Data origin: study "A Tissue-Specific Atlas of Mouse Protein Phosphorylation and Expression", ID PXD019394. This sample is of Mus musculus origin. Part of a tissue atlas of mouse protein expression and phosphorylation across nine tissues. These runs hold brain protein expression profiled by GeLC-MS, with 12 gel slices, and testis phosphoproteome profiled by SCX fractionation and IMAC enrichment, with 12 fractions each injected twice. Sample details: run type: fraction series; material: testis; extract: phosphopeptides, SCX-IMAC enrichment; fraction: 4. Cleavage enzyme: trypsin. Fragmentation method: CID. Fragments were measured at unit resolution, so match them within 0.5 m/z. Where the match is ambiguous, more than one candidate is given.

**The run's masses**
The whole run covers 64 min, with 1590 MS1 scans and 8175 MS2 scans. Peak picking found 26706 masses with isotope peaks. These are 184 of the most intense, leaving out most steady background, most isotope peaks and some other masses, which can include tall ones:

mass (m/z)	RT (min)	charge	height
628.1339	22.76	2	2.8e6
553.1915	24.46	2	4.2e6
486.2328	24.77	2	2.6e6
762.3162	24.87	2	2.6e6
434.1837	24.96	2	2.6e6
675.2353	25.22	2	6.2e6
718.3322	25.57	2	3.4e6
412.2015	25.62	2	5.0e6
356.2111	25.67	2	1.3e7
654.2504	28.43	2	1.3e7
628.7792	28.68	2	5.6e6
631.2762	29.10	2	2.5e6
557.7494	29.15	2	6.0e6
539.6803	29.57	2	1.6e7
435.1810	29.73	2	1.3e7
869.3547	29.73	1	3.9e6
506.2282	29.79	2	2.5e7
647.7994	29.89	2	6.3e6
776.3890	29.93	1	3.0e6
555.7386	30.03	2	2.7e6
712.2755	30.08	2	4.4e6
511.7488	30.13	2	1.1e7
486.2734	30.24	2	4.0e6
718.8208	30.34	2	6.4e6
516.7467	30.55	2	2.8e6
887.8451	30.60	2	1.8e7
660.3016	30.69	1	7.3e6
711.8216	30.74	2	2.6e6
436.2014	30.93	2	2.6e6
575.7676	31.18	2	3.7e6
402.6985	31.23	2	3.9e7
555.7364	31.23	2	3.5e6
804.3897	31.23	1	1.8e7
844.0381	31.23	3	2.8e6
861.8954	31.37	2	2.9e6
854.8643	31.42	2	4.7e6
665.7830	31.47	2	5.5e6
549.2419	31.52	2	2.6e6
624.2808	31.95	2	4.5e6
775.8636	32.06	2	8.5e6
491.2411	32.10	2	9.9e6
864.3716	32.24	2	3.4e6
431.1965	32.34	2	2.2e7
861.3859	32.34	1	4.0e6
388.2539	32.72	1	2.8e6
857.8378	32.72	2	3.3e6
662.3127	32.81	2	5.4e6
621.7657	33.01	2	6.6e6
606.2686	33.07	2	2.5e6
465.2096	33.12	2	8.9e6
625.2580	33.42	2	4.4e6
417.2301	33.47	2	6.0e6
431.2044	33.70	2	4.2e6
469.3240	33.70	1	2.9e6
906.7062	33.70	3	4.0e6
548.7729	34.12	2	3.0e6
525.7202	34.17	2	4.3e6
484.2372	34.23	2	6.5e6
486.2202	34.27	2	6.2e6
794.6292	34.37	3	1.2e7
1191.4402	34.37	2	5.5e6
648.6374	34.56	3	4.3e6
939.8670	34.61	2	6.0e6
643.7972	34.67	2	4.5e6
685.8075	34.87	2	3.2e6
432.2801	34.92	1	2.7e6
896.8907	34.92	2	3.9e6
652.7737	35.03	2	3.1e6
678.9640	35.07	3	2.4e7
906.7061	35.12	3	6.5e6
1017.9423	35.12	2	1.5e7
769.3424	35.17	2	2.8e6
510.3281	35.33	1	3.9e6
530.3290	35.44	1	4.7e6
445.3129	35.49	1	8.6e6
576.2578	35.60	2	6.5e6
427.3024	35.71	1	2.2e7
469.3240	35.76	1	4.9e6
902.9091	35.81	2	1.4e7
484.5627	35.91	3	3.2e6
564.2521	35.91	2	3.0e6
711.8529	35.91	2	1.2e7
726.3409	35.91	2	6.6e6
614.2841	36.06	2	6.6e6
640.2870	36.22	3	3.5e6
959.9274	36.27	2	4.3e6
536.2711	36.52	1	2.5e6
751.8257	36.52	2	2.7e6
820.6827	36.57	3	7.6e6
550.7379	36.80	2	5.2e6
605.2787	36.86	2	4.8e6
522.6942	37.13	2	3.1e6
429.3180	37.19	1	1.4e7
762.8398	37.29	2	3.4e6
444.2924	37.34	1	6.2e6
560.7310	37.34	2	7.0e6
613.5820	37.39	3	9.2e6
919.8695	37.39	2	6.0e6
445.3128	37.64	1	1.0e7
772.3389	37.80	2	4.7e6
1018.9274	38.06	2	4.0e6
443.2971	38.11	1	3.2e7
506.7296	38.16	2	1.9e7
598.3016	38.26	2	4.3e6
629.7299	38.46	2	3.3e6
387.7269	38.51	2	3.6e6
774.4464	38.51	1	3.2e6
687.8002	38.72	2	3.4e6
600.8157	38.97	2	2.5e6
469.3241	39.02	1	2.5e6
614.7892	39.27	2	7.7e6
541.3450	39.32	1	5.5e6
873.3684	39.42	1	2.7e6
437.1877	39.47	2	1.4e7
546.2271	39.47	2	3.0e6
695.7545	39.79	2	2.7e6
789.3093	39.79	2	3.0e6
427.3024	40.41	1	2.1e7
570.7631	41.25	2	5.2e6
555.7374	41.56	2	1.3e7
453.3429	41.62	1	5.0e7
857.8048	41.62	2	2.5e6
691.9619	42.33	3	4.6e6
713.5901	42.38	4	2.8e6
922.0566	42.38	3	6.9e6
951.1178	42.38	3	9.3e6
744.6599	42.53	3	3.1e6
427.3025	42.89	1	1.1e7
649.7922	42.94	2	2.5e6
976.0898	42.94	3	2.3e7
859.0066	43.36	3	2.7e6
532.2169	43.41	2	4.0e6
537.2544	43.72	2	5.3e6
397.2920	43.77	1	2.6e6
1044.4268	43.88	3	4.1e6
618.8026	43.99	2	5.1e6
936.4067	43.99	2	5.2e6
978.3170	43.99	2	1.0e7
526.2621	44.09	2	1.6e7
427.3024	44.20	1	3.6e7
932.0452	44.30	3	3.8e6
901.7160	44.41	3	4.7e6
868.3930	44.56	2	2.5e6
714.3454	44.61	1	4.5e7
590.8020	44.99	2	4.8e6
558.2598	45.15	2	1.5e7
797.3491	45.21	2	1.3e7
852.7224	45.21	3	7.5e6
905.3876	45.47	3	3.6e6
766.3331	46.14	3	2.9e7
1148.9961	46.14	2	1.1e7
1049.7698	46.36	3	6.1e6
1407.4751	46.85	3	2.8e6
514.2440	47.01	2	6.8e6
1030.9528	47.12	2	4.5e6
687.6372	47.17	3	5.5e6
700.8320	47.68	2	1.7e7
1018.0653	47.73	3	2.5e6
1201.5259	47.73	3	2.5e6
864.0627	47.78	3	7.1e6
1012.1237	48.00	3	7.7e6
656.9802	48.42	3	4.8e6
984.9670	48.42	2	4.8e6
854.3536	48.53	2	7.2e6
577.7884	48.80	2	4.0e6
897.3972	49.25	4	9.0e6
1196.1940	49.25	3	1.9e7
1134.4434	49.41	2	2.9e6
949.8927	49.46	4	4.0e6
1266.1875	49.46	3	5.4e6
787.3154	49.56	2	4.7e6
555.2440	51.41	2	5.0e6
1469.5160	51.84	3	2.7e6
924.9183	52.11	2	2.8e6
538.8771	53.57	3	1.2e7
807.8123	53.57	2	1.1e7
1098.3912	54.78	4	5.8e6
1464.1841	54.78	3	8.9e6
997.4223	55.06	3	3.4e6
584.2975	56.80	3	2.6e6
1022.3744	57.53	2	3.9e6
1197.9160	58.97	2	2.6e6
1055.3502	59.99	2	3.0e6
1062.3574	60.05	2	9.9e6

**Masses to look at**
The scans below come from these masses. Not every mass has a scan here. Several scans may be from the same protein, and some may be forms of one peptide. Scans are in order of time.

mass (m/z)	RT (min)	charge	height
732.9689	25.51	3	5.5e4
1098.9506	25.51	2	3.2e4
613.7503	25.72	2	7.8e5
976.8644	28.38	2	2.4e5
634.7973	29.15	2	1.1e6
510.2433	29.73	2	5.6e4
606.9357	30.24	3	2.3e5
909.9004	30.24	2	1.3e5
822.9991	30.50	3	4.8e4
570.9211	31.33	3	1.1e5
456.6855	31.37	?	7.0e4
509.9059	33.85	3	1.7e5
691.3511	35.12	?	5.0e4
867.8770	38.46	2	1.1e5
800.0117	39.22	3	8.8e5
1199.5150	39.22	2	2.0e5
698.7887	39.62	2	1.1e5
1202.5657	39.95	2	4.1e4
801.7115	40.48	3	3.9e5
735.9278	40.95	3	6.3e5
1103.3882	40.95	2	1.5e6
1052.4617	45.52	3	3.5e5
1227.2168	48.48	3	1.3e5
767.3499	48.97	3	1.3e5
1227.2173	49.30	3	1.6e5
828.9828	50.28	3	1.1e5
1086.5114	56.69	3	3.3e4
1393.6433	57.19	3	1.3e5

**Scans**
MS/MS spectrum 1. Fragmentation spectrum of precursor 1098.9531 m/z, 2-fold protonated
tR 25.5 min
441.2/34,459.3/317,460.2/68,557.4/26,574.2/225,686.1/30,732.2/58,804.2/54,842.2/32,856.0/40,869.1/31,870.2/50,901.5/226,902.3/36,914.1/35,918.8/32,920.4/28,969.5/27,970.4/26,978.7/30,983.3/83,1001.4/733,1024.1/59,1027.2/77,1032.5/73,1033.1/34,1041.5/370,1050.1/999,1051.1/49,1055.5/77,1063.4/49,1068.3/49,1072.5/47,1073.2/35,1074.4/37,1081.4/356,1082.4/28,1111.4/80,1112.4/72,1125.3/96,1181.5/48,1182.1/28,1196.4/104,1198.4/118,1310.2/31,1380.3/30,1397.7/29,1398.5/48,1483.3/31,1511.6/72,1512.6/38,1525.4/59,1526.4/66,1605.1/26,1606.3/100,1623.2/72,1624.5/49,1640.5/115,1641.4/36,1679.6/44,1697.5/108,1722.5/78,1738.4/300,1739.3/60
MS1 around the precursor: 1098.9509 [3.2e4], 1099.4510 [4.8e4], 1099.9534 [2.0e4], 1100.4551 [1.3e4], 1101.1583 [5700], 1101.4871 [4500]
Rank 1: LQEEGENSNAGS[+79.9663]PTEDPSQK
P(correct): 99%
From: Androgen receptor (Ar, P19091)
Peak annotations:
459.3 y(4)
574.2 y(5)
804.2 y(7)
901.5 y(8)
1068.3 y(9)
1125.3 y(10)
1196.4 y(11)
1397.7 y(13)
1511.6 y(14)
1697.5 y(16)
1001.4 b(9)
1072.5 b(10)
1738.4 b(16)
441.2 y(4)-H2O
1027.2 y(10)-H3PO4
1679.6 y(16)-H2O
870.2 b(8)-NH3
983.3 b(9)-H2O
1055.5 b(10)-NH3
1111.4 b(11)-H2O
1198.4 b(12)-H3PO4
1525.4 b(15)-H3PO4
1606.3 b(15)-NH3
1640.5 y(15) or b(16)-H3PO4
1050.1 p-H3PO4²⁺
460.2 y(4) isotope
902.3 y(8) isotope
1512.6 y(14) isotope
1526.4 b(15)-H3PO4 isotope
1739.3 b(16) isotope

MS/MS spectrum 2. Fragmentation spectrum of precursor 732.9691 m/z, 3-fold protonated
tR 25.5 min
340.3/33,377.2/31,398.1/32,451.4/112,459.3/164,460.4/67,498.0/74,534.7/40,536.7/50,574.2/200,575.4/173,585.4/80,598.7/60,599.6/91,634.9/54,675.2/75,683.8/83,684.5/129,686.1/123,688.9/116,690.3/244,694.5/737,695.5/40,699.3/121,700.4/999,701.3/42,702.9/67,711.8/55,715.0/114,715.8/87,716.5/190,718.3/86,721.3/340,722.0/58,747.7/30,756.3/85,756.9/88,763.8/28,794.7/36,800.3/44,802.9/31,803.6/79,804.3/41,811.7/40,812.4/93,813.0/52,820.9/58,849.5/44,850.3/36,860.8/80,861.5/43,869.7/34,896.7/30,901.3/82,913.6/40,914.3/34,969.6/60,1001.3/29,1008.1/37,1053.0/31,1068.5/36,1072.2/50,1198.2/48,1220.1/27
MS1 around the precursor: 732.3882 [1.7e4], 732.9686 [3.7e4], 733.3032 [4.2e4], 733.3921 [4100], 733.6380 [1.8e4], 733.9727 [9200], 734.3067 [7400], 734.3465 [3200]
Same neutral mass as scan 1, in a different charge state and at about the same time. Shared peaks include that scan's b(9), y(4), y(5), y(7), y(8) and y(9).
Rank 1: LQEEGENSNAGS[+79.9663]PTEDPSQK
P(correct): 99%
From: Androgen receptor (Ar, P19091)
Peak annotations:
459.3 y(4)
574.2 y(5)
804.3 y(7)
901.3 y(8)
451.4 y(8)²⁺
1068.5 y(9)
598.7 y(11)²⁺
699.3 y(13)²⁺
756.3 y(14)²⁺
849.5 y(16)²⁺
686.1 b(6)
1001.3 b(9)
536.7 b(10)²⁺
812.4 b(15)²⁺
690.3 y(13)-H2O²⁺
599.6 b(12)-H3PO4²⁺
700.4 p-H3PO4³⁺
460.4 y(4) isotope

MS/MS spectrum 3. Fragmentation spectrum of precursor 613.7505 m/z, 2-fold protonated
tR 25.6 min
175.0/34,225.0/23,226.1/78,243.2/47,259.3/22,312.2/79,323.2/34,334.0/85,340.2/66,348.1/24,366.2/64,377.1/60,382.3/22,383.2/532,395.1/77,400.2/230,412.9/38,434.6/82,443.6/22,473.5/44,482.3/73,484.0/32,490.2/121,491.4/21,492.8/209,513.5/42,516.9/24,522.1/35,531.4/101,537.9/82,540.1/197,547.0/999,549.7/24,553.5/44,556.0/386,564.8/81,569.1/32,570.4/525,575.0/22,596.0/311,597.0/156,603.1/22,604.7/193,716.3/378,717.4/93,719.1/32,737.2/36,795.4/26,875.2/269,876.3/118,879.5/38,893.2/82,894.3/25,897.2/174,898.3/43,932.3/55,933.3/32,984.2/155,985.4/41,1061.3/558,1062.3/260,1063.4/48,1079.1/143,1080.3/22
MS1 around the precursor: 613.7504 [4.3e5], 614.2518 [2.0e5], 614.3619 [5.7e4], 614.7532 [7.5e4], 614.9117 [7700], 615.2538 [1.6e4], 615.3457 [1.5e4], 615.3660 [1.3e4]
Rank 1: ELST[+79.9663]PERGEE
P(correct): 98%
From: Testis-expressed protein 264 homolog (Tex264, E9Q137)
Peak annotations:
334.0 y(3)
490.2 y(4)
716.3 y(6)
897.2 y(7)
984.2 y(8)
737.2 b(6)
893.2 b(7)
1079.1 b(9)
400.2 y(7)-H3PO4²⁺
443.6 y(8)-H3PO4²⁺
225.0 b(2)-H2O
312.2 b(3)-H2O
412.9 b(4)-H3PO4
719.1 b(6)-H2O
795.4 b(7)-H3PO4
875.2 b(7)-H2O
932.3 b(8)-H2O
1061.3 b(9)-H2O
492.8 y(8)²⁺ or b(4)-H2O
540.1 b(9)²⁺ or y(9)-H2O²⁺
564.8 p-H3PO4²⁺
604.7 p-H2O²⁺
491.4 y(4) isotope
717.4 y(6) isotope
876.3 b(7)-H2O isotope
894.3 b(7) isotope
898.3 y(7) isotope
985.4 y(8) isotope

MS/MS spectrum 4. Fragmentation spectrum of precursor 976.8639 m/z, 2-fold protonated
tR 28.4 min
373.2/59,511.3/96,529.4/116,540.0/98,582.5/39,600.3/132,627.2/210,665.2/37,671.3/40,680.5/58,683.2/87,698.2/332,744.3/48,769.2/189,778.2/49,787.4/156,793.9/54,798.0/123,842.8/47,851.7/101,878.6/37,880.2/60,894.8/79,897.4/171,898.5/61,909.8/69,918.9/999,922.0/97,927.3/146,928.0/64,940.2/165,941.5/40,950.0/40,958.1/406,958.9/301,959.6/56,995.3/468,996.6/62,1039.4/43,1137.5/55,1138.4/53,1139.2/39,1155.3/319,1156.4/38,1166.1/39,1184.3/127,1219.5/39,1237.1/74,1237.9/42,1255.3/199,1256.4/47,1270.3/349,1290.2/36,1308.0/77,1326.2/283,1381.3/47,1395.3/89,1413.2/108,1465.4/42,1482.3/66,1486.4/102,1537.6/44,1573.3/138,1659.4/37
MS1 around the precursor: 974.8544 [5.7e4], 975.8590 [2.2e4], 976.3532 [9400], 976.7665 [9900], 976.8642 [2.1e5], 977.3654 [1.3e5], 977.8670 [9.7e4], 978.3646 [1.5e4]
Rank 1: SYESSEDC[+57.0215]PEAASS[+79.9663]PTR
P(correct): 95%
From: RNA demethylase ALKBH5 (Alkbh5, Q3TSG4)
Peak annotations:
373.2 y(3)
540.0 y(4)
627.2 y(5)
698.2 y(6)
769.2 y(7)
995.3 y(9)
1155.3 y(10)
1270.3 y(11)
1486.4 y(13)
1573.3 y(14)
787.4 y(14)²⁺
851.7 y(15)²⁺
683.2 b(6)
798.0 b(7)
958.1 b(8)
1184.3 b(10)
1255.3 b(11)
1326.2 b(12)
1413.2 b(13)
600.3 y(6)-H3PO4
671.3 y(7)-H3PO4
880.2 y(8)-H2O
897.4 y(9)-H3PO4
1137.5 y(10)-H2O
1381.3 y(12)-H2O
665.2 b(6)-H2O
940.2 b(8)-H2O
1166.1 b(10)-H2O
1395.3 b(13)-H2O
1482.3 b(14)-H3PO4
1659.4 b(15)-H2O
529.4 y(10)-H3PO4²⁺ or y(5)-H3PO4
898.5 y(9)-H3PO4 isotope
1156.4 y(10) isotope
1256.4 b(11) isotope

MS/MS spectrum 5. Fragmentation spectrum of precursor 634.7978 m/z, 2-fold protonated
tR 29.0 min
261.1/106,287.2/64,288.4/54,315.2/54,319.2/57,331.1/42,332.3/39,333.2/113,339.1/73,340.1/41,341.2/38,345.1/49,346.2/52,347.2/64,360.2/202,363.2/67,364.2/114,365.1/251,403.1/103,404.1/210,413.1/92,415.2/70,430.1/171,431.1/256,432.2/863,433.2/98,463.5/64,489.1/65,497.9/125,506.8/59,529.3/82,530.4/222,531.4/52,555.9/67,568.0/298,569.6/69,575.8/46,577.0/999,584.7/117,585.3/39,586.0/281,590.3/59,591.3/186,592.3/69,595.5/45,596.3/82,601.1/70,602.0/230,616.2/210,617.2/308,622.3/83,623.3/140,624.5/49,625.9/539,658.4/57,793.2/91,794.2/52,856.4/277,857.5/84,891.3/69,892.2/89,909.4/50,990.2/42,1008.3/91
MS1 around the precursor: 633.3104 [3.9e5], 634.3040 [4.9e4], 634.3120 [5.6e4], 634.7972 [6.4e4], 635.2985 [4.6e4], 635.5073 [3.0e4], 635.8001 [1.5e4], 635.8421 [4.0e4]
Rank 1: TGSS[+79.9663]PTQGIVNK
P(correct): 80%
Not ruled out: TGS[+79.9663]SPTQGIVNK (15%)
From: C-Jun-amino-terminal kinase-interacting protein 3 (Mapk8ip3, Q9ESN9)
Peak annotations for the first candidate:
261.1 y(2)
360.2 y(3)
530.4 y(5)
658.4 y(6)
856.4 y(8)
555.9 y(10)²⁺
413.1 b(4)
909.4 b(9)
1008.3 b(10)
506.8 y(10)-H3PO4²⁺
315.2 b(4)-H3PO4
891.3 b(9)-H2O
586.0 p-H3PO4²⁺
625.9 p-H2O²⁺
531.4 y(5) isotope
857.5 y(8) isotope

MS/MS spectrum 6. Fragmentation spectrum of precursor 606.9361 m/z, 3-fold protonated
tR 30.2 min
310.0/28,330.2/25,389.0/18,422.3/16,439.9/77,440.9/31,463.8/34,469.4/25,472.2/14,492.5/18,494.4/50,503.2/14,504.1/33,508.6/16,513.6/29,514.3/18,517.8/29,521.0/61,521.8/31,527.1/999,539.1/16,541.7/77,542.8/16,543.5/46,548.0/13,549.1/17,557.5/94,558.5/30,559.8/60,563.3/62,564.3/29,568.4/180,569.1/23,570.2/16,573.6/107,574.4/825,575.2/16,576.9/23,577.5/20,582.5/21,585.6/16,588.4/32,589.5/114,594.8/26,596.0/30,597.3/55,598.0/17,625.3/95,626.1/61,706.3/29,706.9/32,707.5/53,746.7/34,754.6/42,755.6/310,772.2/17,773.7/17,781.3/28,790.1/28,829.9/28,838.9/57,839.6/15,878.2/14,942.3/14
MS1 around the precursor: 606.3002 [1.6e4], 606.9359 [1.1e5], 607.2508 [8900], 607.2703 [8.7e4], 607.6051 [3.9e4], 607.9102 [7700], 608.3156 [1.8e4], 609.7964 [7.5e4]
Rank 1: AAS[+79.9663]PYSQRPAS[+79.9663]PTAVR
P(correct): 98%
From: Plakophilin-4 (Pkp4, Q68FH0)
Peak annotations:
781.3 y(7)
439.9 y(8)²⁺
517.8 y(9)²⁺
625.3 y(11)²⁺
755.6 y(13)²⁺
838.9 y(14)²⁺
310.0 b(3)
527.1 y(14)-H3PO4³⁺
589.5 b(11)-H3PO4²⁺
574.4 p-H3PO4³⁺

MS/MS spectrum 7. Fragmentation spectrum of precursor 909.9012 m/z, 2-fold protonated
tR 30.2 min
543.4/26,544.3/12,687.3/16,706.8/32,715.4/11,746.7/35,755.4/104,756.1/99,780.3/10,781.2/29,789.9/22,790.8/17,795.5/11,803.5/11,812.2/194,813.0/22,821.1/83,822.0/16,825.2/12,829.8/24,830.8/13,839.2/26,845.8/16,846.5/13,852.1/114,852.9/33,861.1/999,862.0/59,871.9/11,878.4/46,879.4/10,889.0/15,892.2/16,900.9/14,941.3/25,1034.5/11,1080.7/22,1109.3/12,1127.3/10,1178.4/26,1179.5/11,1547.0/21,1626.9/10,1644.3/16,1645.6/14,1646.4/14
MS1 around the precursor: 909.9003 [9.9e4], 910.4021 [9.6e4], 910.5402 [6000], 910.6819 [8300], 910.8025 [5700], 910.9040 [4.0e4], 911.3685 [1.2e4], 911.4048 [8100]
Rank 1: AAS[+79.9663]PYSQRPAS[+79.9663]PTAVR
P(correct): 85%
Not ruled out: AASPY[+79.9663]SQRPAS[+79.9663]PTAVR (5%)
From: Plakophilin-4 (Pkp4, Q68FH0)
Peak annotations for the first candidate:
543.4 y(5)
781.2 y(7)
878.4 y(8)
755.4 y(13)²⁺
941.3 b(8)
780.3 y(8)-H3PO4
789.9 y(14)-H3PO4²⁺
829.8 y(14)-H2O²⁺
687.3 b(7)-H3PO4
1178.4 b(11)-H3PO4
861.1 p-H3PO4²⁺
544.3 y(5) isotope
879.4 y(8) isotope
1179.5 b(11)-H3PO4 isotope

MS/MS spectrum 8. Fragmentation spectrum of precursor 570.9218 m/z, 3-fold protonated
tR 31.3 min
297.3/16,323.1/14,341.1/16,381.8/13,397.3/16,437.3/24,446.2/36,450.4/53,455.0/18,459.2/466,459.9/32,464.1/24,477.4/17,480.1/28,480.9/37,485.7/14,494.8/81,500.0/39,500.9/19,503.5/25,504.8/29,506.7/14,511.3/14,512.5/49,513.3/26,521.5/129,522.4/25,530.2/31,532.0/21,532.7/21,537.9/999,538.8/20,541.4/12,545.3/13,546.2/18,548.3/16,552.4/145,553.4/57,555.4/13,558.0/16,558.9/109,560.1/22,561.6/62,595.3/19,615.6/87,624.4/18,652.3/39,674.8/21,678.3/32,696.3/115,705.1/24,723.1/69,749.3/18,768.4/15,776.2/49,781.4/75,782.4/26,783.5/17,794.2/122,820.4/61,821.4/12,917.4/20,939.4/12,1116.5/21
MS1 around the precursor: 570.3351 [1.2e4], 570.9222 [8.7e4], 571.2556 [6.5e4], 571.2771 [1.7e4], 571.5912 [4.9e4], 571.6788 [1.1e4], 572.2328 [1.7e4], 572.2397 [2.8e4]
Rank 1: NTT[+79.9663]PTGAAPPAGMTSTR
P(correct): 65%
Not ruled out: NT[+79.9663]TPTGAAPPAGMTSTR (25%)
From: Microtubule-associated protein 4 (Map4, P27546)
Peak annotations for the first candidate:
464.1 y(4)
820.4 y(8)
917.4 y(9)
459.2 y(9)²⁺
794.2 b(8)
674.8 b(14)²⁺
696.3 b(8)-H3PO4
776.2 b(8)-H2O
494.8 y(10)²⁺ or b(10)²⁺
521.5 b(11)-H2O²⁺ or y(11)-H2O²⁺
558.9 y(12)²⁺ or b(12)²⁺
537.9 p-H3PO4³⁺
821.4 y(8) isotope

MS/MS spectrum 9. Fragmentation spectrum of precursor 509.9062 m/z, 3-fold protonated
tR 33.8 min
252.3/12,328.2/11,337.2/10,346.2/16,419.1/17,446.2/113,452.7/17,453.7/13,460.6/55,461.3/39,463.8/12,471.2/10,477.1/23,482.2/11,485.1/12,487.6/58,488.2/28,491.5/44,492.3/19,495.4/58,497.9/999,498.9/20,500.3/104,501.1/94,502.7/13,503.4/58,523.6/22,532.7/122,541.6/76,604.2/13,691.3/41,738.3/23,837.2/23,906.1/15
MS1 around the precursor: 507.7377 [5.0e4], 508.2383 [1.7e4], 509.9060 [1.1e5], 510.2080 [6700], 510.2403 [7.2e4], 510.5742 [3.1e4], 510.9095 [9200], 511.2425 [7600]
Rank 1: ATS[+79.9663]PSTLVSTGPSSR
P(correct): 70%
Not ruled out: AT[+79.9663]SPSTLVSTGPSSR (10%); ATSPS[+79.9663]TLVSTGPSSR (10%)
From: Microtubule-associated protein 4 (Map4, P27546)
Peak annotations for the first candidate:
446.2 y(4)
691.3 y(7)
738.3 b(7)
837.2 b(8)
532.7 b(11)-H2O²⁺

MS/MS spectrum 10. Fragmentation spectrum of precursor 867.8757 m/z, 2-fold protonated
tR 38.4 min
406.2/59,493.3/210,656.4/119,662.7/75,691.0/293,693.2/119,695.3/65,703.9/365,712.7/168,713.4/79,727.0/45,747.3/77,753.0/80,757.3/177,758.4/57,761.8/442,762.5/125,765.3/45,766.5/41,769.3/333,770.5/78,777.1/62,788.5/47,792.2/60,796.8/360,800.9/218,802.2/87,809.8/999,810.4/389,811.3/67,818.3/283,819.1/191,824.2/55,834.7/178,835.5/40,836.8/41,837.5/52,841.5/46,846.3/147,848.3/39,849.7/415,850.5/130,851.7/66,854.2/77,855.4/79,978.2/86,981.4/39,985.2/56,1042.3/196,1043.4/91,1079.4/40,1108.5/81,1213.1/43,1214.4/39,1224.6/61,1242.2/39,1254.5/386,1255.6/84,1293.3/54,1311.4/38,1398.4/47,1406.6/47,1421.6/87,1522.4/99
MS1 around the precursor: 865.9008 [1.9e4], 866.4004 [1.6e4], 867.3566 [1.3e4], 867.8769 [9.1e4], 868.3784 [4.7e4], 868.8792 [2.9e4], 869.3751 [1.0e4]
Rank 1: IVTS[+79.9663]PDGLDTYSSGDK
P(correct): 95%
From: Coiled-coil domain-containing protein 138 (Ccdc138, Q0VF22)
Peak annotations:
406.2 y(4)
656.4 y(6)
757.3 y(7)
1042.3 y(10)
1254.5 y(12)
1421.6 y(13)
1522.4 y(14)
761.8 y(14)²⁺
693.2 b(6)
978.2 b(9)
1079.4 b(10)
854.2 y(8)-H2O
855.4 y(8)-NH3
712.7 y(14)-H3PO4²⁺
753.0 y(14)-H2O²⁺
765.3 b(8)-H3PO4
981.4 b(10)-H3PO4
1224.6 b(11)-H2O
1311.4 b(12)-H2O
1214.4 a(11)
493.3 y(5) or y(9)²⁺
758.4 y(7) isotope
1043.4 y(10) isotope
1255.6 y(12) isotope

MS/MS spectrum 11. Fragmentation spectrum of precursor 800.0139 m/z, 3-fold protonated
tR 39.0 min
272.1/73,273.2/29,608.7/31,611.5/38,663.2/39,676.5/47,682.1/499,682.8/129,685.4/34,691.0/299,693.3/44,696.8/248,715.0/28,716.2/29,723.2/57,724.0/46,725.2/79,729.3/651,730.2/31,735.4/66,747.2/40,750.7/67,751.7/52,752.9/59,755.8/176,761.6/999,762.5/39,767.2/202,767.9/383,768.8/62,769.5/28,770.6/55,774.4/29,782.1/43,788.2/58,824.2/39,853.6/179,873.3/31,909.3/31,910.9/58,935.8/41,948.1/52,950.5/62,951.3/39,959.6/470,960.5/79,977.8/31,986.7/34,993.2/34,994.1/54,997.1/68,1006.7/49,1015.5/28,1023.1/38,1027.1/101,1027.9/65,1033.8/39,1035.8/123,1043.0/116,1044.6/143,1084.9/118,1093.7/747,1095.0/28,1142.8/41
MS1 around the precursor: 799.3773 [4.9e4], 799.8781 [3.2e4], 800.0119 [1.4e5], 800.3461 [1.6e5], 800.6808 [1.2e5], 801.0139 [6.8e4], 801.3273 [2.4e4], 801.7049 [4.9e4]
Rank 1: IVTS[+79.9663]PDGLDTYSSGDKVGSS[+79.9663]PR
P(correct): 55%
Not ruled out: IVTS[+79.9663]PDGLDTYSSGDKVGS[+79.9663]SPR (10%); IVTS[+79.9663]PDGLDTYS[+79.9663]SGDKVGSSPR (10%); IVTS[+79.9663]PDGLDTYSS[+79.9663]GDKVGSSPR (10%)
From: Coiled-coil domain-containing protein 138 (Ccdc138, Q0VF22)
Peak annotations for the first candidate:
682.1 y(6)
853.6 y(16)²⁺
959.6 y(18)²⁺
1043.0 y(19)²⁺
1093.7 y(20)²⁺
693.3 b(6)
611.5 y(12)-H3PO4²⁺
994.1 y(19)-H3PO4²⁺
1044.6 y(20)-H3PO4²⁺
1084.9 y(20)-H2O²⁺ or y(20)-NH3²⁺

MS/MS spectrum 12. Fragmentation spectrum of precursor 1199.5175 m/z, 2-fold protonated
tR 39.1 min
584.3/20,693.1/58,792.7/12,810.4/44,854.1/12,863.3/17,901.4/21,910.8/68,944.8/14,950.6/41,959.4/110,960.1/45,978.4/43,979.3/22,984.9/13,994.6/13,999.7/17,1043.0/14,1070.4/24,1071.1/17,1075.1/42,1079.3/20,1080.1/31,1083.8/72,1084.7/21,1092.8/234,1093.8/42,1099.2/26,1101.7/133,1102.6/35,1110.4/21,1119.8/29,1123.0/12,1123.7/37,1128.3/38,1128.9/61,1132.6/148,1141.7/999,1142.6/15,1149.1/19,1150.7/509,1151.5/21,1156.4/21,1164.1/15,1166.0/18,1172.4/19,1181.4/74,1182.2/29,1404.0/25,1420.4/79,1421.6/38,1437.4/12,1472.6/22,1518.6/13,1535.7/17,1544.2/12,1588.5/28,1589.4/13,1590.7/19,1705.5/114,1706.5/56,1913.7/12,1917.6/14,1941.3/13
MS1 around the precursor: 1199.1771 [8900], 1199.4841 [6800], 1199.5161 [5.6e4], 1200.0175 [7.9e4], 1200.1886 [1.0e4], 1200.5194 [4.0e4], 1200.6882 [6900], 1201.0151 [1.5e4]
Compared with scan 10, the neutral mass is about 663.28 Da heavier. Recurring here: that scan's b(6), b(9) and b(10). Shifted by that mass: scan 10's y(7) to 1420.4 (y(13) here), y(10) to 1705.5 (y(16) here).
Rank 1: IVTS[+79.9663]PDGLDTYSSGDKVGSS[+79.9663]PR
P(correct): 75%
Not ruled out: IVTS[+79.9663]PDGLDTYSSGDKVGS[+79.9663]SPR (20%)
From: Coiled-coil domain-containing protein 138 (Ccdc138, Q0VF22)
Peak annotations for the first candidate:
810.4 y(7)
1156.4 y(11)
1420.4 y(13)
1705.5 y(16)
959.4 y(18)²⁺
693.1 b(6)
978.4 b(9)
1079.3 b(10)
1588.5 b(15)
584.3 y(6)-H3PO4
1437.4 y(14)-H3PO4
960.1 b(9)-H2O
1150.7 p-H3PO4²⁺
979.3 b(9) isotope
1589.4 b(15) isotope
1706.5 y(16) isotope

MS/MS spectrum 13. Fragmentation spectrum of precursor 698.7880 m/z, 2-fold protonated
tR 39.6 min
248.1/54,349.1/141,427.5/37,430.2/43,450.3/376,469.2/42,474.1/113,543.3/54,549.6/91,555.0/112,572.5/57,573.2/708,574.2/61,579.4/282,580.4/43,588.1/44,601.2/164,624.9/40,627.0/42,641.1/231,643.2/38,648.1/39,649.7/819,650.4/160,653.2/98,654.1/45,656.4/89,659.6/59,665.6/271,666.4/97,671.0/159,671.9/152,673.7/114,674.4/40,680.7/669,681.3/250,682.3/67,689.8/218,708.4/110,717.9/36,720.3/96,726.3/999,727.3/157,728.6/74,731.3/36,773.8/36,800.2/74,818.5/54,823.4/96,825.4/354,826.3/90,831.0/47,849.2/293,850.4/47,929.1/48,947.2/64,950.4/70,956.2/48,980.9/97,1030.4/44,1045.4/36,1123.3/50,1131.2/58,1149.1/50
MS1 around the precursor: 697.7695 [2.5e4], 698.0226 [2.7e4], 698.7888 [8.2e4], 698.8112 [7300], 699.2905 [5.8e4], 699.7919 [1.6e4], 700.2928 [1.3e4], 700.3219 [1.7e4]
Rank 1: GSES[+79.9663]MVFETTTK
P(correct): 80%
Not ruled out: GS[+79.9663]ESMVFETTTK (20%)
From: Nuclear pore complex protein Nup133 (Nup133, Q8R0G9)
Peak annotations for the first candidate:
248.1 y(2)
349.1 y(3)
450.3 y(4)
579.4 y(5)
726.3 y(6)
825.4 y(7)
1123.3 y(9)
671.0 b(6)
947.2 b(8)
708.4 y(6)-H2O
474.1 b(5)-H3PO4
573.2 b(6)-H3PO4
653.2 b(6)-H2O
720.3 b(7)-H3PO4
800.2 b(7)-H2O
849.2 b(8)-H3PO4
950.4 b(9)-H3PO4
1030.4 b(9)-H2O
643.2 a(6)
649.7 p-H3PO4²⁺
689.8 p-H2O²⁺
574.2 b(6)-H3PO4 isotope
580.4 y(5) isotope
654.1 b(6)-H2O isotope
727.3 y(6) isotope
826.3 y(7) isotope

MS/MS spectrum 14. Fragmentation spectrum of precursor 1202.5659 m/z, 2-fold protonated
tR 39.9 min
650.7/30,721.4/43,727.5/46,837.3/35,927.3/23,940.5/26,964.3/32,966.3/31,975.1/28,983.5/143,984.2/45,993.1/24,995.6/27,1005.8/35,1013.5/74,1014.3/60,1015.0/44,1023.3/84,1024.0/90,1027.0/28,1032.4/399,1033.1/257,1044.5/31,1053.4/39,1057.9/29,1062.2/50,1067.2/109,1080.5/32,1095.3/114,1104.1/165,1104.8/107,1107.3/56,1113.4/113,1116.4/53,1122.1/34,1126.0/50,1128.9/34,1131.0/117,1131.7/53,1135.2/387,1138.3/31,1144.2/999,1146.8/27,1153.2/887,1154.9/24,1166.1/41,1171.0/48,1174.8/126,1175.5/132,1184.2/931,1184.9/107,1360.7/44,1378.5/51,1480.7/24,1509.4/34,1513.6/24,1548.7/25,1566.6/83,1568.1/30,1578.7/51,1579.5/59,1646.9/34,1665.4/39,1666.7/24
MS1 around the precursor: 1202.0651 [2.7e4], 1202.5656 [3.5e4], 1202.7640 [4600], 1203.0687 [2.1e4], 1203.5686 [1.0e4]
Rank 1: ATS[+79.9663]PSTLVSTGPSSRS[+79.9663]PATTLPK selected as M+1
P(correct): 65%
Not ruled out: ATS[+79.9663]PSTLVSTGPS[+79.9663]SRSPATTLPK selected as M+1 (10%); ATS[+79.9663]PSTLVSTGPSS[+79.9663]RSPATTLPK selected as M+1 (10%); anything else (15%)
From: Microtubule-associated protein 4 (Map4, P27546)
Peak annotations for the first candidate:
727.5 y(7)
1566.6 y(15)
940.5 y(18)²⁺
1032.4 y(20)²⁺
837.3 b(8)
1360.7 y(13)-H2O
1548.7 y(15)-H2O
983.5 y(20)-H3PO4²⁺
1067.2 y(21)-H3PO4²⁺
927.3 b(10)-H3PO4
1578.7 b(16)-H3PO4
1153.2 p-H3PO4²⁺
1579.5 b(16)-H3PO4 isotope

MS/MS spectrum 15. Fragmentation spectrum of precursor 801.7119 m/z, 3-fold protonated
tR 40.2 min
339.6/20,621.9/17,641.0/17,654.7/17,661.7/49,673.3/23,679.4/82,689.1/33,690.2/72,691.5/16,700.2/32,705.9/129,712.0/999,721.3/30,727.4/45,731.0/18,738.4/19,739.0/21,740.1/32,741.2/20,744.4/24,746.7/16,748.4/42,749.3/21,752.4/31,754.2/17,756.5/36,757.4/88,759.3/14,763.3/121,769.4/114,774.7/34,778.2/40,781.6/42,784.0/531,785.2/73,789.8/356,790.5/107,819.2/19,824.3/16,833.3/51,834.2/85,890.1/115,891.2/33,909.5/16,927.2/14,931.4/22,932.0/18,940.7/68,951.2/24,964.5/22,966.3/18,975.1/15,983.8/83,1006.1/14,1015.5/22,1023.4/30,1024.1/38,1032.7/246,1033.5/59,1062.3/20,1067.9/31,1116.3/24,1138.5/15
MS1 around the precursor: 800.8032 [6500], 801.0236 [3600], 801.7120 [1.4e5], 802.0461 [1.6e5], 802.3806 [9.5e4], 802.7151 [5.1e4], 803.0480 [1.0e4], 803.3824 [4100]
Rank 1: ATS[+79.9663]PSTLVSTGPSSRS[+79.9663]PATTLPK
P(correct): 55%
Not ruled out: ATS[+79.9663]PSTLVSTGPSS[+79.9663]RSPATTLPK (10%); ATS[+79.9663]PSTLVSTGPS[+79.9663]SRSPATTLPK (10%); AT[+79.9663]SPSTLVSTGPSSRS[+79.9663]PATTLPK (5%); anything else (20%)
From: Microtubule-associated protein 4 (Map4, P27546), if the peptide is right
Peak annotations for the first candidate:
727.4 y(7)
784.0 y(15)²⁺
890.1 y(17)²⁺
940.7 y(18)²⁺
1032.7 y(20)²⁺
712.0 y(21)-H3PO4³⁺
789.8 b(16)-H3PO4²⁺
983.8 y(20)-H3PO4²⁺ or y(19)²⁺
769.4 p-H3PO4³⁺

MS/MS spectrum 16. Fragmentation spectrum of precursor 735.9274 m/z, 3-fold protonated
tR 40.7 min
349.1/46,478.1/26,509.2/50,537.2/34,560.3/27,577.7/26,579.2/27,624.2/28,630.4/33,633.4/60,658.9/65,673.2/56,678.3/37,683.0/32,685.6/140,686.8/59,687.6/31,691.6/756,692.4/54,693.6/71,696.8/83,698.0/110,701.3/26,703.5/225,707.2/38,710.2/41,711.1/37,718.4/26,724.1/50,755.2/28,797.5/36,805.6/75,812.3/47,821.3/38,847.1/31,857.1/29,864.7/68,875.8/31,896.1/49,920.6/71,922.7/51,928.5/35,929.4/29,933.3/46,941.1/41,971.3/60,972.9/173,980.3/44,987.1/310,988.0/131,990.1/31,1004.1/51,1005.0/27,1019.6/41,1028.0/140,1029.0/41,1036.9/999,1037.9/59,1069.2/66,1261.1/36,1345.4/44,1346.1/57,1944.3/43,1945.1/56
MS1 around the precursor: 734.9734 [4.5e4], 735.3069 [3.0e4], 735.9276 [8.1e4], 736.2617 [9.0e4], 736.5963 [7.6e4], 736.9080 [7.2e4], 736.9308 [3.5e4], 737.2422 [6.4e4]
Rank 1: MDDFSSEEQFES[+79.9663]ESESKD
P(correct): 90%
Not ruled out: MDDFSSEEQFESES[+79.9663]ESKD (5%)
From: Disintegrin and metalloproteinase domain-containing protein 2 (Adam2, Q60718)
Peak annotations for the first candidate:
349.1 y(3)
478.1 y(4)
633.4 y(10)²⁺
698.0 y(11)²⁺
980.3 y(16)²⁺
509.2 b(4)
683.0 b(6)
812.3 b(7)
1069.2 b(9)
1345.4 b(11)
673.2 b(11)²⁺
821.3 b(13)²⁺
864.7 b(14)²⁺
972.9 b(16)²⁺
1036.9 b(17)²⁺
1028.0 b(17)-H2O²⁺
703.5 p-H3PO4³⁺

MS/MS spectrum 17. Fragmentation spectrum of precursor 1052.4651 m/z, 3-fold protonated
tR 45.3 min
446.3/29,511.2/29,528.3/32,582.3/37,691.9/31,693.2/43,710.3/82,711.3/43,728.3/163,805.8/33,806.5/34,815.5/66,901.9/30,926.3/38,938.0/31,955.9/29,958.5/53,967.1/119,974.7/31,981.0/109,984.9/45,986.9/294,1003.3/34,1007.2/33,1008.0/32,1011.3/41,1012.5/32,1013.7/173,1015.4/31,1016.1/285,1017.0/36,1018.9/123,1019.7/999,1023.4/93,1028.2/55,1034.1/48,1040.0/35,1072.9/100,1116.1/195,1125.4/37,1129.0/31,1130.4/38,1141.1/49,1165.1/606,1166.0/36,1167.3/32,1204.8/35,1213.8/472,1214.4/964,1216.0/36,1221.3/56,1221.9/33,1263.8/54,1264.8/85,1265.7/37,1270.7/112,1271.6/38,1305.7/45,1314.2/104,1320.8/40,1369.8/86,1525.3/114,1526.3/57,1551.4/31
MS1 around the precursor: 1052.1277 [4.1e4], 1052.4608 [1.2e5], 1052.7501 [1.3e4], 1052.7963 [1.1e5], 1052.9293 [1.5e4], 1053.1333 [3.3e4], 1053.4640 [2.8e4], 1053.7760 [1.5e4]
Rank 1: LASGAQSIPADIPAHAEGPS[+79.9663]S[+79.9663]EEEGFAVEK selected as M+1
P(correct): 90%
From: Coordinator of PRMT5 and differentiation stimulator (Coprs, Q9CQ13)
Peak annotations:
446.3 y(4)
1525.3 y(13)
1016.1 y(18)²⁺
1072.9 y(19)²⁺
1214.4 y(22)²⁺
1270.7 y(23)²⁺
1314.2 y(24)²⁺
728.3 b(8)
1011.3 b(11)
815.5 b(17)²⁺
1023.4 y(19)-H3PO4²⁺
1264.8 y(24)-H3PO4²⁺
511.2 b(6)-NH3
710.3 b(8)-H2O
1165.1 y(21)²⁺ or y(22)-H3PO4²⁺
1019.7 p-H3PO4³⁺
711.3 b(8)-H2O isotope
1526.3 y(13) isotope

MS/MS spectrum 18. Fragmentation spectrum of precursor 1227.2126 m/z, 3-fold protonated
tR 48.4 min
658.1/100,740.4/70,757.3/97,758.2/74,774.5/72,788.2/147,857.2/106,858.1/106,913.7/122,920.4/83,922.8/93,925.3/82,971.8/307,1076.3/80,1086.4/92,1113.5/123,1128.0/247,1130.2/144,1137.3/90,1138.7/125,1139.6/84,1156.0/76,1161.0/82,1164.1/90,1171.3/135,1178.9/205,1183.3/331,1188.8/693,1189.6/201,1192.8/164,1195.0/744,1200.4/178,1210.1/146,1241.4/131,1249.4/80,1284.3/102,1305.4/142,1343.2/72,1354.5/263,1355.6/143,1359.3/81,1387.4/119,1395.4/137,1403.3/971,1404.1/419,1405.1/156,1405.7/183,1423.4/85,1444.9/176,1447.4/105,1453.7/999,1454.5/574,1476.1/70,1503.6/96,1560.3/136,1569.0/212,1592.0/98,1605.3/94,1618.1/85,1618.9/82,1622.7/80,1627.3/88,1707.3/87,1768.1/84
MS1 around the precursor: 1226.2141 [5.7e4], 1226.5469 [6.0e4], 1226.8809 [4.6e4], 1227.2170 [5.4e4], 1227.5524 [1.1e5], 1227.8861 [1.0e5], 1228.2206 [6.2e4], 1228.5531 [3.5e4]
Rank 1: VAEFNNVTPLS[+79.9663]EEEVTSVKDMS[+79.9663]PSAETEAPLAK
P(correct): 35%
Not ruled out: VAEFNNVTPLS[+79.9663]EEEVTS[+79.9663]VKDMSPSAETEAPLAK (15%); VAEFNNVTPLSEEEVTS[+79.9663]VKDMS[+79.9663]PSAETEAPLAK (10%); VAEFNNVTPLS[+79.9663]EEEVT[+79.9663]SVKDMSPSAETEAPLAK (10%); anything else (30%)
From: Microtubule-associated protein 4 (Map4, P27546), if the peptide is right
Peak annotations for the first candidate:
1113.5 y(11)
971.8 y(18)²⁺
1403.3 y(25)²⁺
1453.7 y(26)²⁺
1503.6 y(27)²⁺
1560.3 y(28)²⁺
774.5 b(7)
920.4 b(16)²⁺
1200.4 b(21)²⁺
1284.3 b(22)²⁺
1476.1 b(26)²⁺
1249.4 y(23)-H3PO4²⁺
757.3 b(7)-NH3
1622.7 b(14)-NH3
1354.5 y(24)²⁺ or y(25)-H3PO4²⁺
1195.0 p-H3PO4³⁺

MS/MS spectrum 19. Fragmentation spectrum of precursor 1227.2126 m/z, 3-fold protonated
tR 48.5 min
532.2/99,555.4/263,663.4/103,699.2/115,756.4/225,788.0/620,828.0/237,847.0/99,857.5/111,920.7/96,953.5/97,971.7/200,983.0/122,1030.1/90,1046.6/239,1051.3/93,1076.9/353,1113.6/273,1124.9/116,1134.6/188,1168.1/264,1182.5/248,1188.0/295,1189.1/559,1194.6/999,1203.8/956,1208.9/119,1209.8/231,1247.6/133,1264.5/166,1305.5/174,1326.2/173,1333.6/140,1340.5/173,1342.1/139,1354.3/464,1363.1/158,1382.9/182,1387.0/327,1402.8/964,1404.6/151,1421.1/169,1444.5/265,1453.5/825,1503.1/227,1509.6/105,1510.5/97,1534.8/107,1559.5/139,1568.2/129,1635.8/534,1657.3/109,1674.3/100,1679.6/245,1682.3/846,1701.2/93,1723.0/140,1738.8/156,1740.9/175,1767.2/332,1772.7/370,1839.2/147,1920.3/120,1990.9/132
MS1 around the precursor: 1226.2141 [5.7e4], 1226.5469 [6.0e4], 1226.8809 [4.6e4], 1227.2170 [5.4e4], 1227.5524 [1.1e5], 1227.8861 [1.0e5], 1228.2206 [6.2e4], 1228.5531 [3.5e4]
Rank 1: VAEFNNVTPLS[+79.9663]EEEVTSVKDMS[+79.9663]PSAETEAPLAK
P(correct): 50%
Not ruled out: VAEFNNVT[+79.9663]PLSEEEVTSVKDMS[+79.9663]PSAETEAPLAK (15%); VAEFNNVTPLSEEEVT[+79.9663]SVKDMS[+79.9663]PSAETEAPLAK (5%); anything else (30%)
From: Microtubule-associated protein 4 (Map4, P27546), if the peptide is right
Peak annotations for the first candidate:
1113.6 y(11)
828.0 y(15)²⁺
971.7 y(18)²⁺
1453.5 y(26)²⁺
1503.1 y(27)²⁺
1738.8 b(15)
920.7 b(16)²⁺
1767.2 b(32)²⁺
1182.5 y(12)-H3PO4
1509.6 y(14)-NH3
1305.5 y(24)-H3PO4²⁺
1404.6 y(26)-H3PO4²⁺
1568.2 y(29)-H3PO4²⁺
756.4 b(7)-H2O
857.5 b(8)-H2O
1363.1 b(25)-H3PO4²⁺
1723.0 b(31)-H2O²⁺
1354.3 y(25)-H3PO4²⁺ or y(24)²⁺
1402.8 b(25)-H2O²⁺ or y(25)²⁺
1194.6 p-H3PO4³⁺

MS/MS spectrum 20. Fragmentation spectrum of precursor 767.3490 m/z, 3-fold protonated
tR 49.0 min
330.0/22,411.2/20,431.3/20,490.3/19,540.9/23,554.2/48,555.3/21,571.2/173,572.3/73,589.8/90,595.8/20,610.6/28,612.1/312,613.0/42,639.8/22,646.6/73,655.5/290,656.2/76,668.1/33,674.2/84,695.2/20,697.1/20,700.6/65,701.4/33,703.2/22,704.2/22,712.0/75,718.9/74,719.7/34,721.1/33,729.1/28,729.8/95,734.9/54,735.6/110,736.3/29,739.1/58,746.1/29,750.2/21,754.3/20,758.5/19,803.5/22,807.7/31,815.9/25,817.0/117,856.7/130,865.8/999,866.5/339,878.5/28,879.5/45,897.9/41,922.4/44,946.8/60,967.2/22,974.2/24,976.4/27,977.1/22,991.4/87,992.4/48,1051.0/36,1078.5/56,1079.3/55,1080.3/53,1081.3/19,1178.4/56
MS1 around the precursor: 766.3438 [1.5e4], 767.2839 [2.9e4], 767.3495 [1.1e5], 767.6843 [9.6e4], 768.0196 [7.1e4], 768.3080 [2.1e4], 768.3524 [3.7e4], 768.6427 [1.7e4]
Rank 1: AEEQLPPLLSPPS[+79.9663]PST[+79.9663]PHSR
P(correct): 25%
Not ruled out: AEEQLPPLLSPPS[+79.9663]PS[+79.9663]TPHSR (15%); AEEQLPPLLSPPS[+79.9663]PSTPHS[+79.9663]R (15%); AEEQLPPLLSPPSPST[+79.9663]PHS[+79.9663]R (10%); anything else (35%)
From: Myosin phosphatase Rho-interacting protein (Mprip, P97434), if the peptide is right
Peak annotations for the first candidate:
612.1 y(10)²⁺
655.5 y(11)²⁺
817.0 y(14)²⁺
865.8 y(15)²⁺
330.0 b(3)
571.2 b(5)
878.5 b(8)
991.4 b(9)
1078.5 b(10)
856.7 y(15)-H2O²⁺ or y(15)-NH3²⁺
572.3 b(5) isotope
992.4 b(9) isotope

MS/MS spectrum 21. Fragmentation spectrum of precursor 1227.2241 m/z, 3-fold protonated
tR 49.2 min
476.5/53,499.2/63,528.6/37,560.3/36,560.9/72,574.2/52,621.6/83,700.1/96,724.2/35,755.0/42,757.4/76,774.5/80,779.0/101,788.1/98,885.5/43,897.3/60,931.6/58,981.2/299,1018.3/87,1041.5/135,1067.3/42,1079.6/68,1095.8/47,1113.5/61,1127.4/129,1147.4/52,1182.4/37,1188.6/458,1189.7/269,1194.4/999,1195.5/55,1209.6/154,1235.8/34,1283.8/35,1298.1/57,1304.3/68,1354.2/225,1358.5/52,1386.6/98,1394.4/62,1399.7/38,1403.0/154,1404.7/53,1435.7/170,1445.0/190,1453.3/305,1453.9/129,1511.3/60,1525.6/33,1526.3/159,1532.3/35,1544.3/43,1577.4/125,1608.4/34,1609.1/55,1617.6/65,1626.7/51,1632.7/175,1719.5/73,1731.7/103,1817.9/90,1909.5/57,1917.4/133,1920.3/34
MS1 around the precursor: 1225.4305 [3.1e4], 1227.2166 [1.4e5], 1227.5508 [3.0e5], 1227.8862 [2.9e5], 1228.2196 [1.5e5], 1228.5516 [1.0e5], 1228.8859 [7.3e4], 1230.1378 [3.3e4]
Rank 1: VAEFNNVTPLSEEEVTS[+79.9663]VKDMS[+79.9663]PSAETEAPLAK
P(correct): 25%
Not ruled out: VAEFNNVTPLS[+79.9663]EEEVTSVKDMS[+79.9663]PSAETEAPLAK (25%); VAEFNNVTPLSEEEVT[+79.9663]SVKDMS[+79.9663]PSAETEAPLAK (15%); anything else (35%)
From: Microtubule-associated protein 4 (Map4, P27546), if the peptide is right
Peak annotations for the first candidate:
499.2 y(5)
1113.5 y(11)
1298.1 y(23)²⁺
1453.3 y(26)²⁺
774.5 b(7)
1731.7 b(31)²⁺
779.0 y(15)-H3PO4²⁺
1354.2 y(25)-H3PO4²⁺
1404.7 y(26)-H3PO4²⁺
1511.3 y(28)-H3PO4²⁺
1608.4 y(29)-H2O²⁺
757.4 b(7)-NH3
1188.6 y(32)-H2O³⁺ or y(32)-NH3³⁺
1445.0 y(26)-H2O²⁺ or y(26)-NH3²⁺

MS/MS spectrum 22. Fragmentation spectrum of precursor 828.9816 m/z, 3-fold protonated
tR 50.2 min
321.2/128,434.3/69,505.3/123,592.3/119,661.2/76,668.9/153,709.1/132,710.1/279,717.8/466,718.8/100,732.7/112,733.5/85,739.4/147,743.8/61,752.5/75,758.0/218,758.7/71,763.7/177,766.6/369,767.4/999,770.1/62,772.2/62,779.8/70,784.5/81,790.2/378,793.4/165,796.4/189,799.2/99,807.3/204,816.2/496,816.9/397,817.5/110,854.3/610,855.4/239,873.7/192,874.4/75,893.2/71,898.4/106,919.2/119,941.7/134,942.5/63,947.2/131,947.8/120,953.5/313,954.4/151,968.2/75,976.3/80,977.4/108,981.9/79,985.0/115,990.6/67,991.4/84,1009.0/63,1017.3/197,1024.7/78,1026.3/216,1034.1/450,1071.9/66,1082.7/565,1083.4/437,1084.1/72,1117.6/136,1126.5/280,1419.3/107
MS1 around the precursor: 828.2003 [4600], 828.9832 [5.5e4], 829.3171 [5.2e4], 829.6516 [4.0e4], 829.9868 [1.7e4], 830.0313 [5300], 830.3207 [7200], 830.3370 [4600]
Rank 1: DTEHEES[+79.9663]S[+79.9663]NDDLVDFSALSSK
P(correct): 35%
Not ruled out: DT[+79.9663]EHEES[+79.9663]SNDDLVDFSALSSK (35%); DT[+79.9663]EHEESS[+79.9663]NDDLVDFSALSSK (25%)
From: Zinc finger protein castor homolog 1 (Casz1, Q9CWL2)
Peak annotations for the first candidate:
321.2 y(3)
434.3 y(4)
505.3 y(5)
592.3 y(6)
739.4 y(7)
854.3 y(8)
953.5 y(9)
1419.3 b(11)
710.1 b(11)²⁺
766.6 b(12)²⁺
816.2 b(13)²⁺
873.7 b(14)²⁺
947.2 b(15)²⁺
990.6 b(16)²⁺
1026.3 b(17)²⁺
1082.7 b(18)²⁺
661.2 b(11)-H3PO4²⁺
717.8 b(12)-H3PO4²⁺
807.3 b(13)-H2O²⁺
898.4 b(15)-H3PO4²⁺
981.9 b(16)-H2O²⁺
1017.3 b(17)-H2O²⁺
1034.1 b(18)-H3PO4²⁺
1117.6 b(19)-H2O²⁺
977.4 b(17)-H3PO4²⁺ or b(8)-H3PO4
796.4 p-H3PO4³⁺
855.4 y(8) isotope
954.4 y(9) isotope

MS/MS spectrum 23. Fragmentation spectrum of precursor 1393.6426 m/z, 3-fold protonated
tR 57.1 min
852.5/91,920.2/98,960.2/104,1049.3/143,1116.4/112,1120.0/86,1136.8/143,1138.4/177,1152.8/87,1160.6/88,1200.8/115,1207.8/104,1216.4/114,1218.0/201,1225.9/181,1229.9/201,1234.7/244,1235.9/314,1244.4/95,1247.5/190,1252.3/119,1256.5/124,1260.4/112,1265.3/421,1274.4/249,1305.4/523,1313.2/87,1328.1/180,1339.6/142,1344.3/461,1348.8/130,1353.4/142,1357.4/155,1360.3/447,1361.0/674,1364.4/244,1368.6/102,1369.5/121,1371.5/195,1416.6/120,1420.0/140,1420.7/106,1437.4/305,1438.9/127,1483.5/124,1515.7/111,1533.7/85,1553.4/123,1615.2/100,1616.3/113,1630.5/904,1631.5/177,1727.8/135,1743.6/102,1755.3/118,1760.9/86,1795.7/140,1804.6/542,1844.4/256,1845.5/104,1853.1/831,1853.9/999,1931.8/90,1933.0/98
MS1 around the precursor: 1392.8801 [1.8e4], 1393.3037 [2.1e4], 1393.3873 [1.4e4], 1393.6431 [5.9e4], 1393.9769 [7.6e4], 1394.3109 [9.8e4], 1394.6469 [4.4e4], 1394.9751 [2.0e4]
Rank 1: GQSTVPPC[+57.0215]TAS[+79.9663]PEPVKAAEQMSTLPIDAPS[+79.9663]PLENLEQK selected as M+1
P(correct): 75%
Not ruled out: GQSTVPPC[+57.0215]T[+79.9663]ASPEPVKAAEQMSTLPIDAPS[+79.9663]PLENLEQK selected as M+1 (10%)
From: Microtubule-associated protein 4 (Map4, P27546)
Peak annotations for the first candidate:
1234.7 y(10)
1305.4 y(11)
1420.7 y(12)
1533.7 y(13)
1630.5 y(14)
1743.6 y(15)
1931.8 y(17)
1160.6 y(20)²⁺
1853.1 y(33)²⁺
1235.9 y(33)³⁺
1218.0 b(23)²⁺
1437.4 b(27)²⁺
1216.4 y(10)-H2O
1515.7 y(13)-H2O
1364.4 a(13)
1274.4 b(24)²⁺ or b(25)-H3PO4²⁺
1804.6 y(32)²⁺ or y(33)-H3PO4²⁺
1361.0 p-H3PO4³⁺
1631.5 y(14) isotope
1933.0 y(17) isotope

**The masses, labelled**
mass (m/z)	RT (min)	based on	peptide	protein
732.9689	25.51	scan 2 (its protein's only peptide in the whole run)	LQEEGENSNAGS[+79.9663]PTEDPSQK	Ar (rests on one peptide)
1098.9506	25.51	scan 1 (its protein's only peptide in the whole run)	LQEEGENSNAGS[+79.9663]PTEDPSQK	Ar (rests on one peptide)
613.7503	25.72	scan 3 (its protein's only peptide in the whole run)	ELST[+79.9663]PERGEE	Tex264 (rests on one peptide)
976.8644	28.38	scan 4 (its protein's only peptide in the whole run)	SYESSEDC[+57.0215]PEAASS[+79.9663]PTR	Alkbh5 (rests on one peptide)
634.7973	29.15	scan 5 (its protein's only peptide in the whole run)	TGSS[+79.9663]PTQGIVNK (site uncertain)	Mapk8ip3 (rests on one peptide)
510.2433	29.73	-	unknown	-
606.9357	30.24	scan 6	AAS[+79.9663]PYSQRPAS[+79.9663]PTAVR	Pkp4
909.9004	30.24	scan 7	AAS[+79.9663]PYSQRPAS[+79.9663]PTAVR (site uncertain)	Pkp4
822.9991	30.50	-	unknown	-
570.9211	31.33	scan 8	NTT[+79.9663]PTGAAPPAGMTSTR (site uncertain)	Map4
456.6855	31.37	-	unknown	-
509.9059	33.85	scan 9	ATS[+79.9663]PSTLVSTGPSSR (site uncertain)	Map4
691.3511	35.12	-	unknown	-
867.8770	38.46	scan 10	IVTS[+79.9663]PDGLDTYSSGDK	Ccdc138
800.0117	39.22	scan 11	IVTS[+79.9663]PDGLDTYSSGDKVGSS[+79.9663]PR (site uncertain)	Ccdc138
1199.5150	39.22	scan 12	IVTS[+79.9663]PDGLDTYSSGDKVGSS[+79.9663]PR (site uncertain)	Ccdc138
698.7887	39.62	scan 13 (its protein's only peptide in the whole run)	GSES[+79.9663]MVFETTTK (site uncertain)	Nup133 (rests on one peptide)
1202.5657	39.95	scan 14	ATS[+79.9663]PSTLVSTGPSSRS[+79.9663]PATTLPK selected as M+1 (site uncertain)	Map4
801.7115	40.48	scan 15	ATS[+79.9663]PSTLVSTGPSSRS[+79.9663]PATTLPK (uncertain)	Map4, if the peptide is right
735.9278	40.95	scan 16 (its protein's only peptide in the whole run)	MDDFSSEEQFES[+79.9663]ESESKD (site uncertain)	Adam2 (rests on one peptide)
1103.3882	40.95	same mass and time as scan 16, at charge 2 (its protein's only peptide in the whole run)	MDDFSSEEQFES[+79.9663]ESESKD (site uncertain)	Adam2 (rests on one peptide)
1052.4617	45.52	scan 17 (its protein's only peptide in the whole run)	LASGAQSIPADIPAHAEGPS[+79.9663]S[+79.9663]EEEGFAVEK selected as M+1	Coprs (rests on one peptide)
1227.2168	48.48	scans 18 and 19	VAEFNNVTPLS[+79.9663]EEEVTSVKDMS[+79.9663]PSAETEAPLAK (uncertain)	Map4, if the peptide is right
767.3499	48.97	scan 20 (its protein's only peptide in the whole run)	AEEQLPPLLSPPS[+79.9663]PST[+79.9663]PHSR (only a guess)	Mprip, if the peptide is right (rests on one peptide)
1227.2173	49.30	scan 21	VAEFNNVTPLSEEEVTS[+79.9663]VKDMS[+79.9663]PSAETEAPLAK (only a guess)	Map4, if the peptide is right
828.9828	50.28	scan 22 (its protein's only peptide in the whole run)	DTEHEES[+79.9663]S[+79.9663]NDDLVDFSALSSK (site uncertain)	Casz1 (rests on one peptide)
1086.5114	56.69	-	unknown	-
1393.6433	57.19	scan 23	GQSTVPPC[+57.0215]TAS[+79.9663]PEPVKAAEQMSTLPIDAPS[+79.9663]PLENLEQK selected as M+1 (site uncertain)	Map4

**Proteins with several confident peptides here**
- Scans 8, 9, 14 and 23: 4 peptides of Microtubule-associated protein 4 (Map4, P27546). These scans cover residues 588-625, 783-805 and 845-861 of its 1125 residues. Scans 15, 18, 19 and 21 may belong here too.
- Scans 10, 11 and 12: 2 peptides of Coiled-coil domain-containing protein 138 (Ccdc138, Q0VF22). These scans cover residues 61-82 of its 680 residues.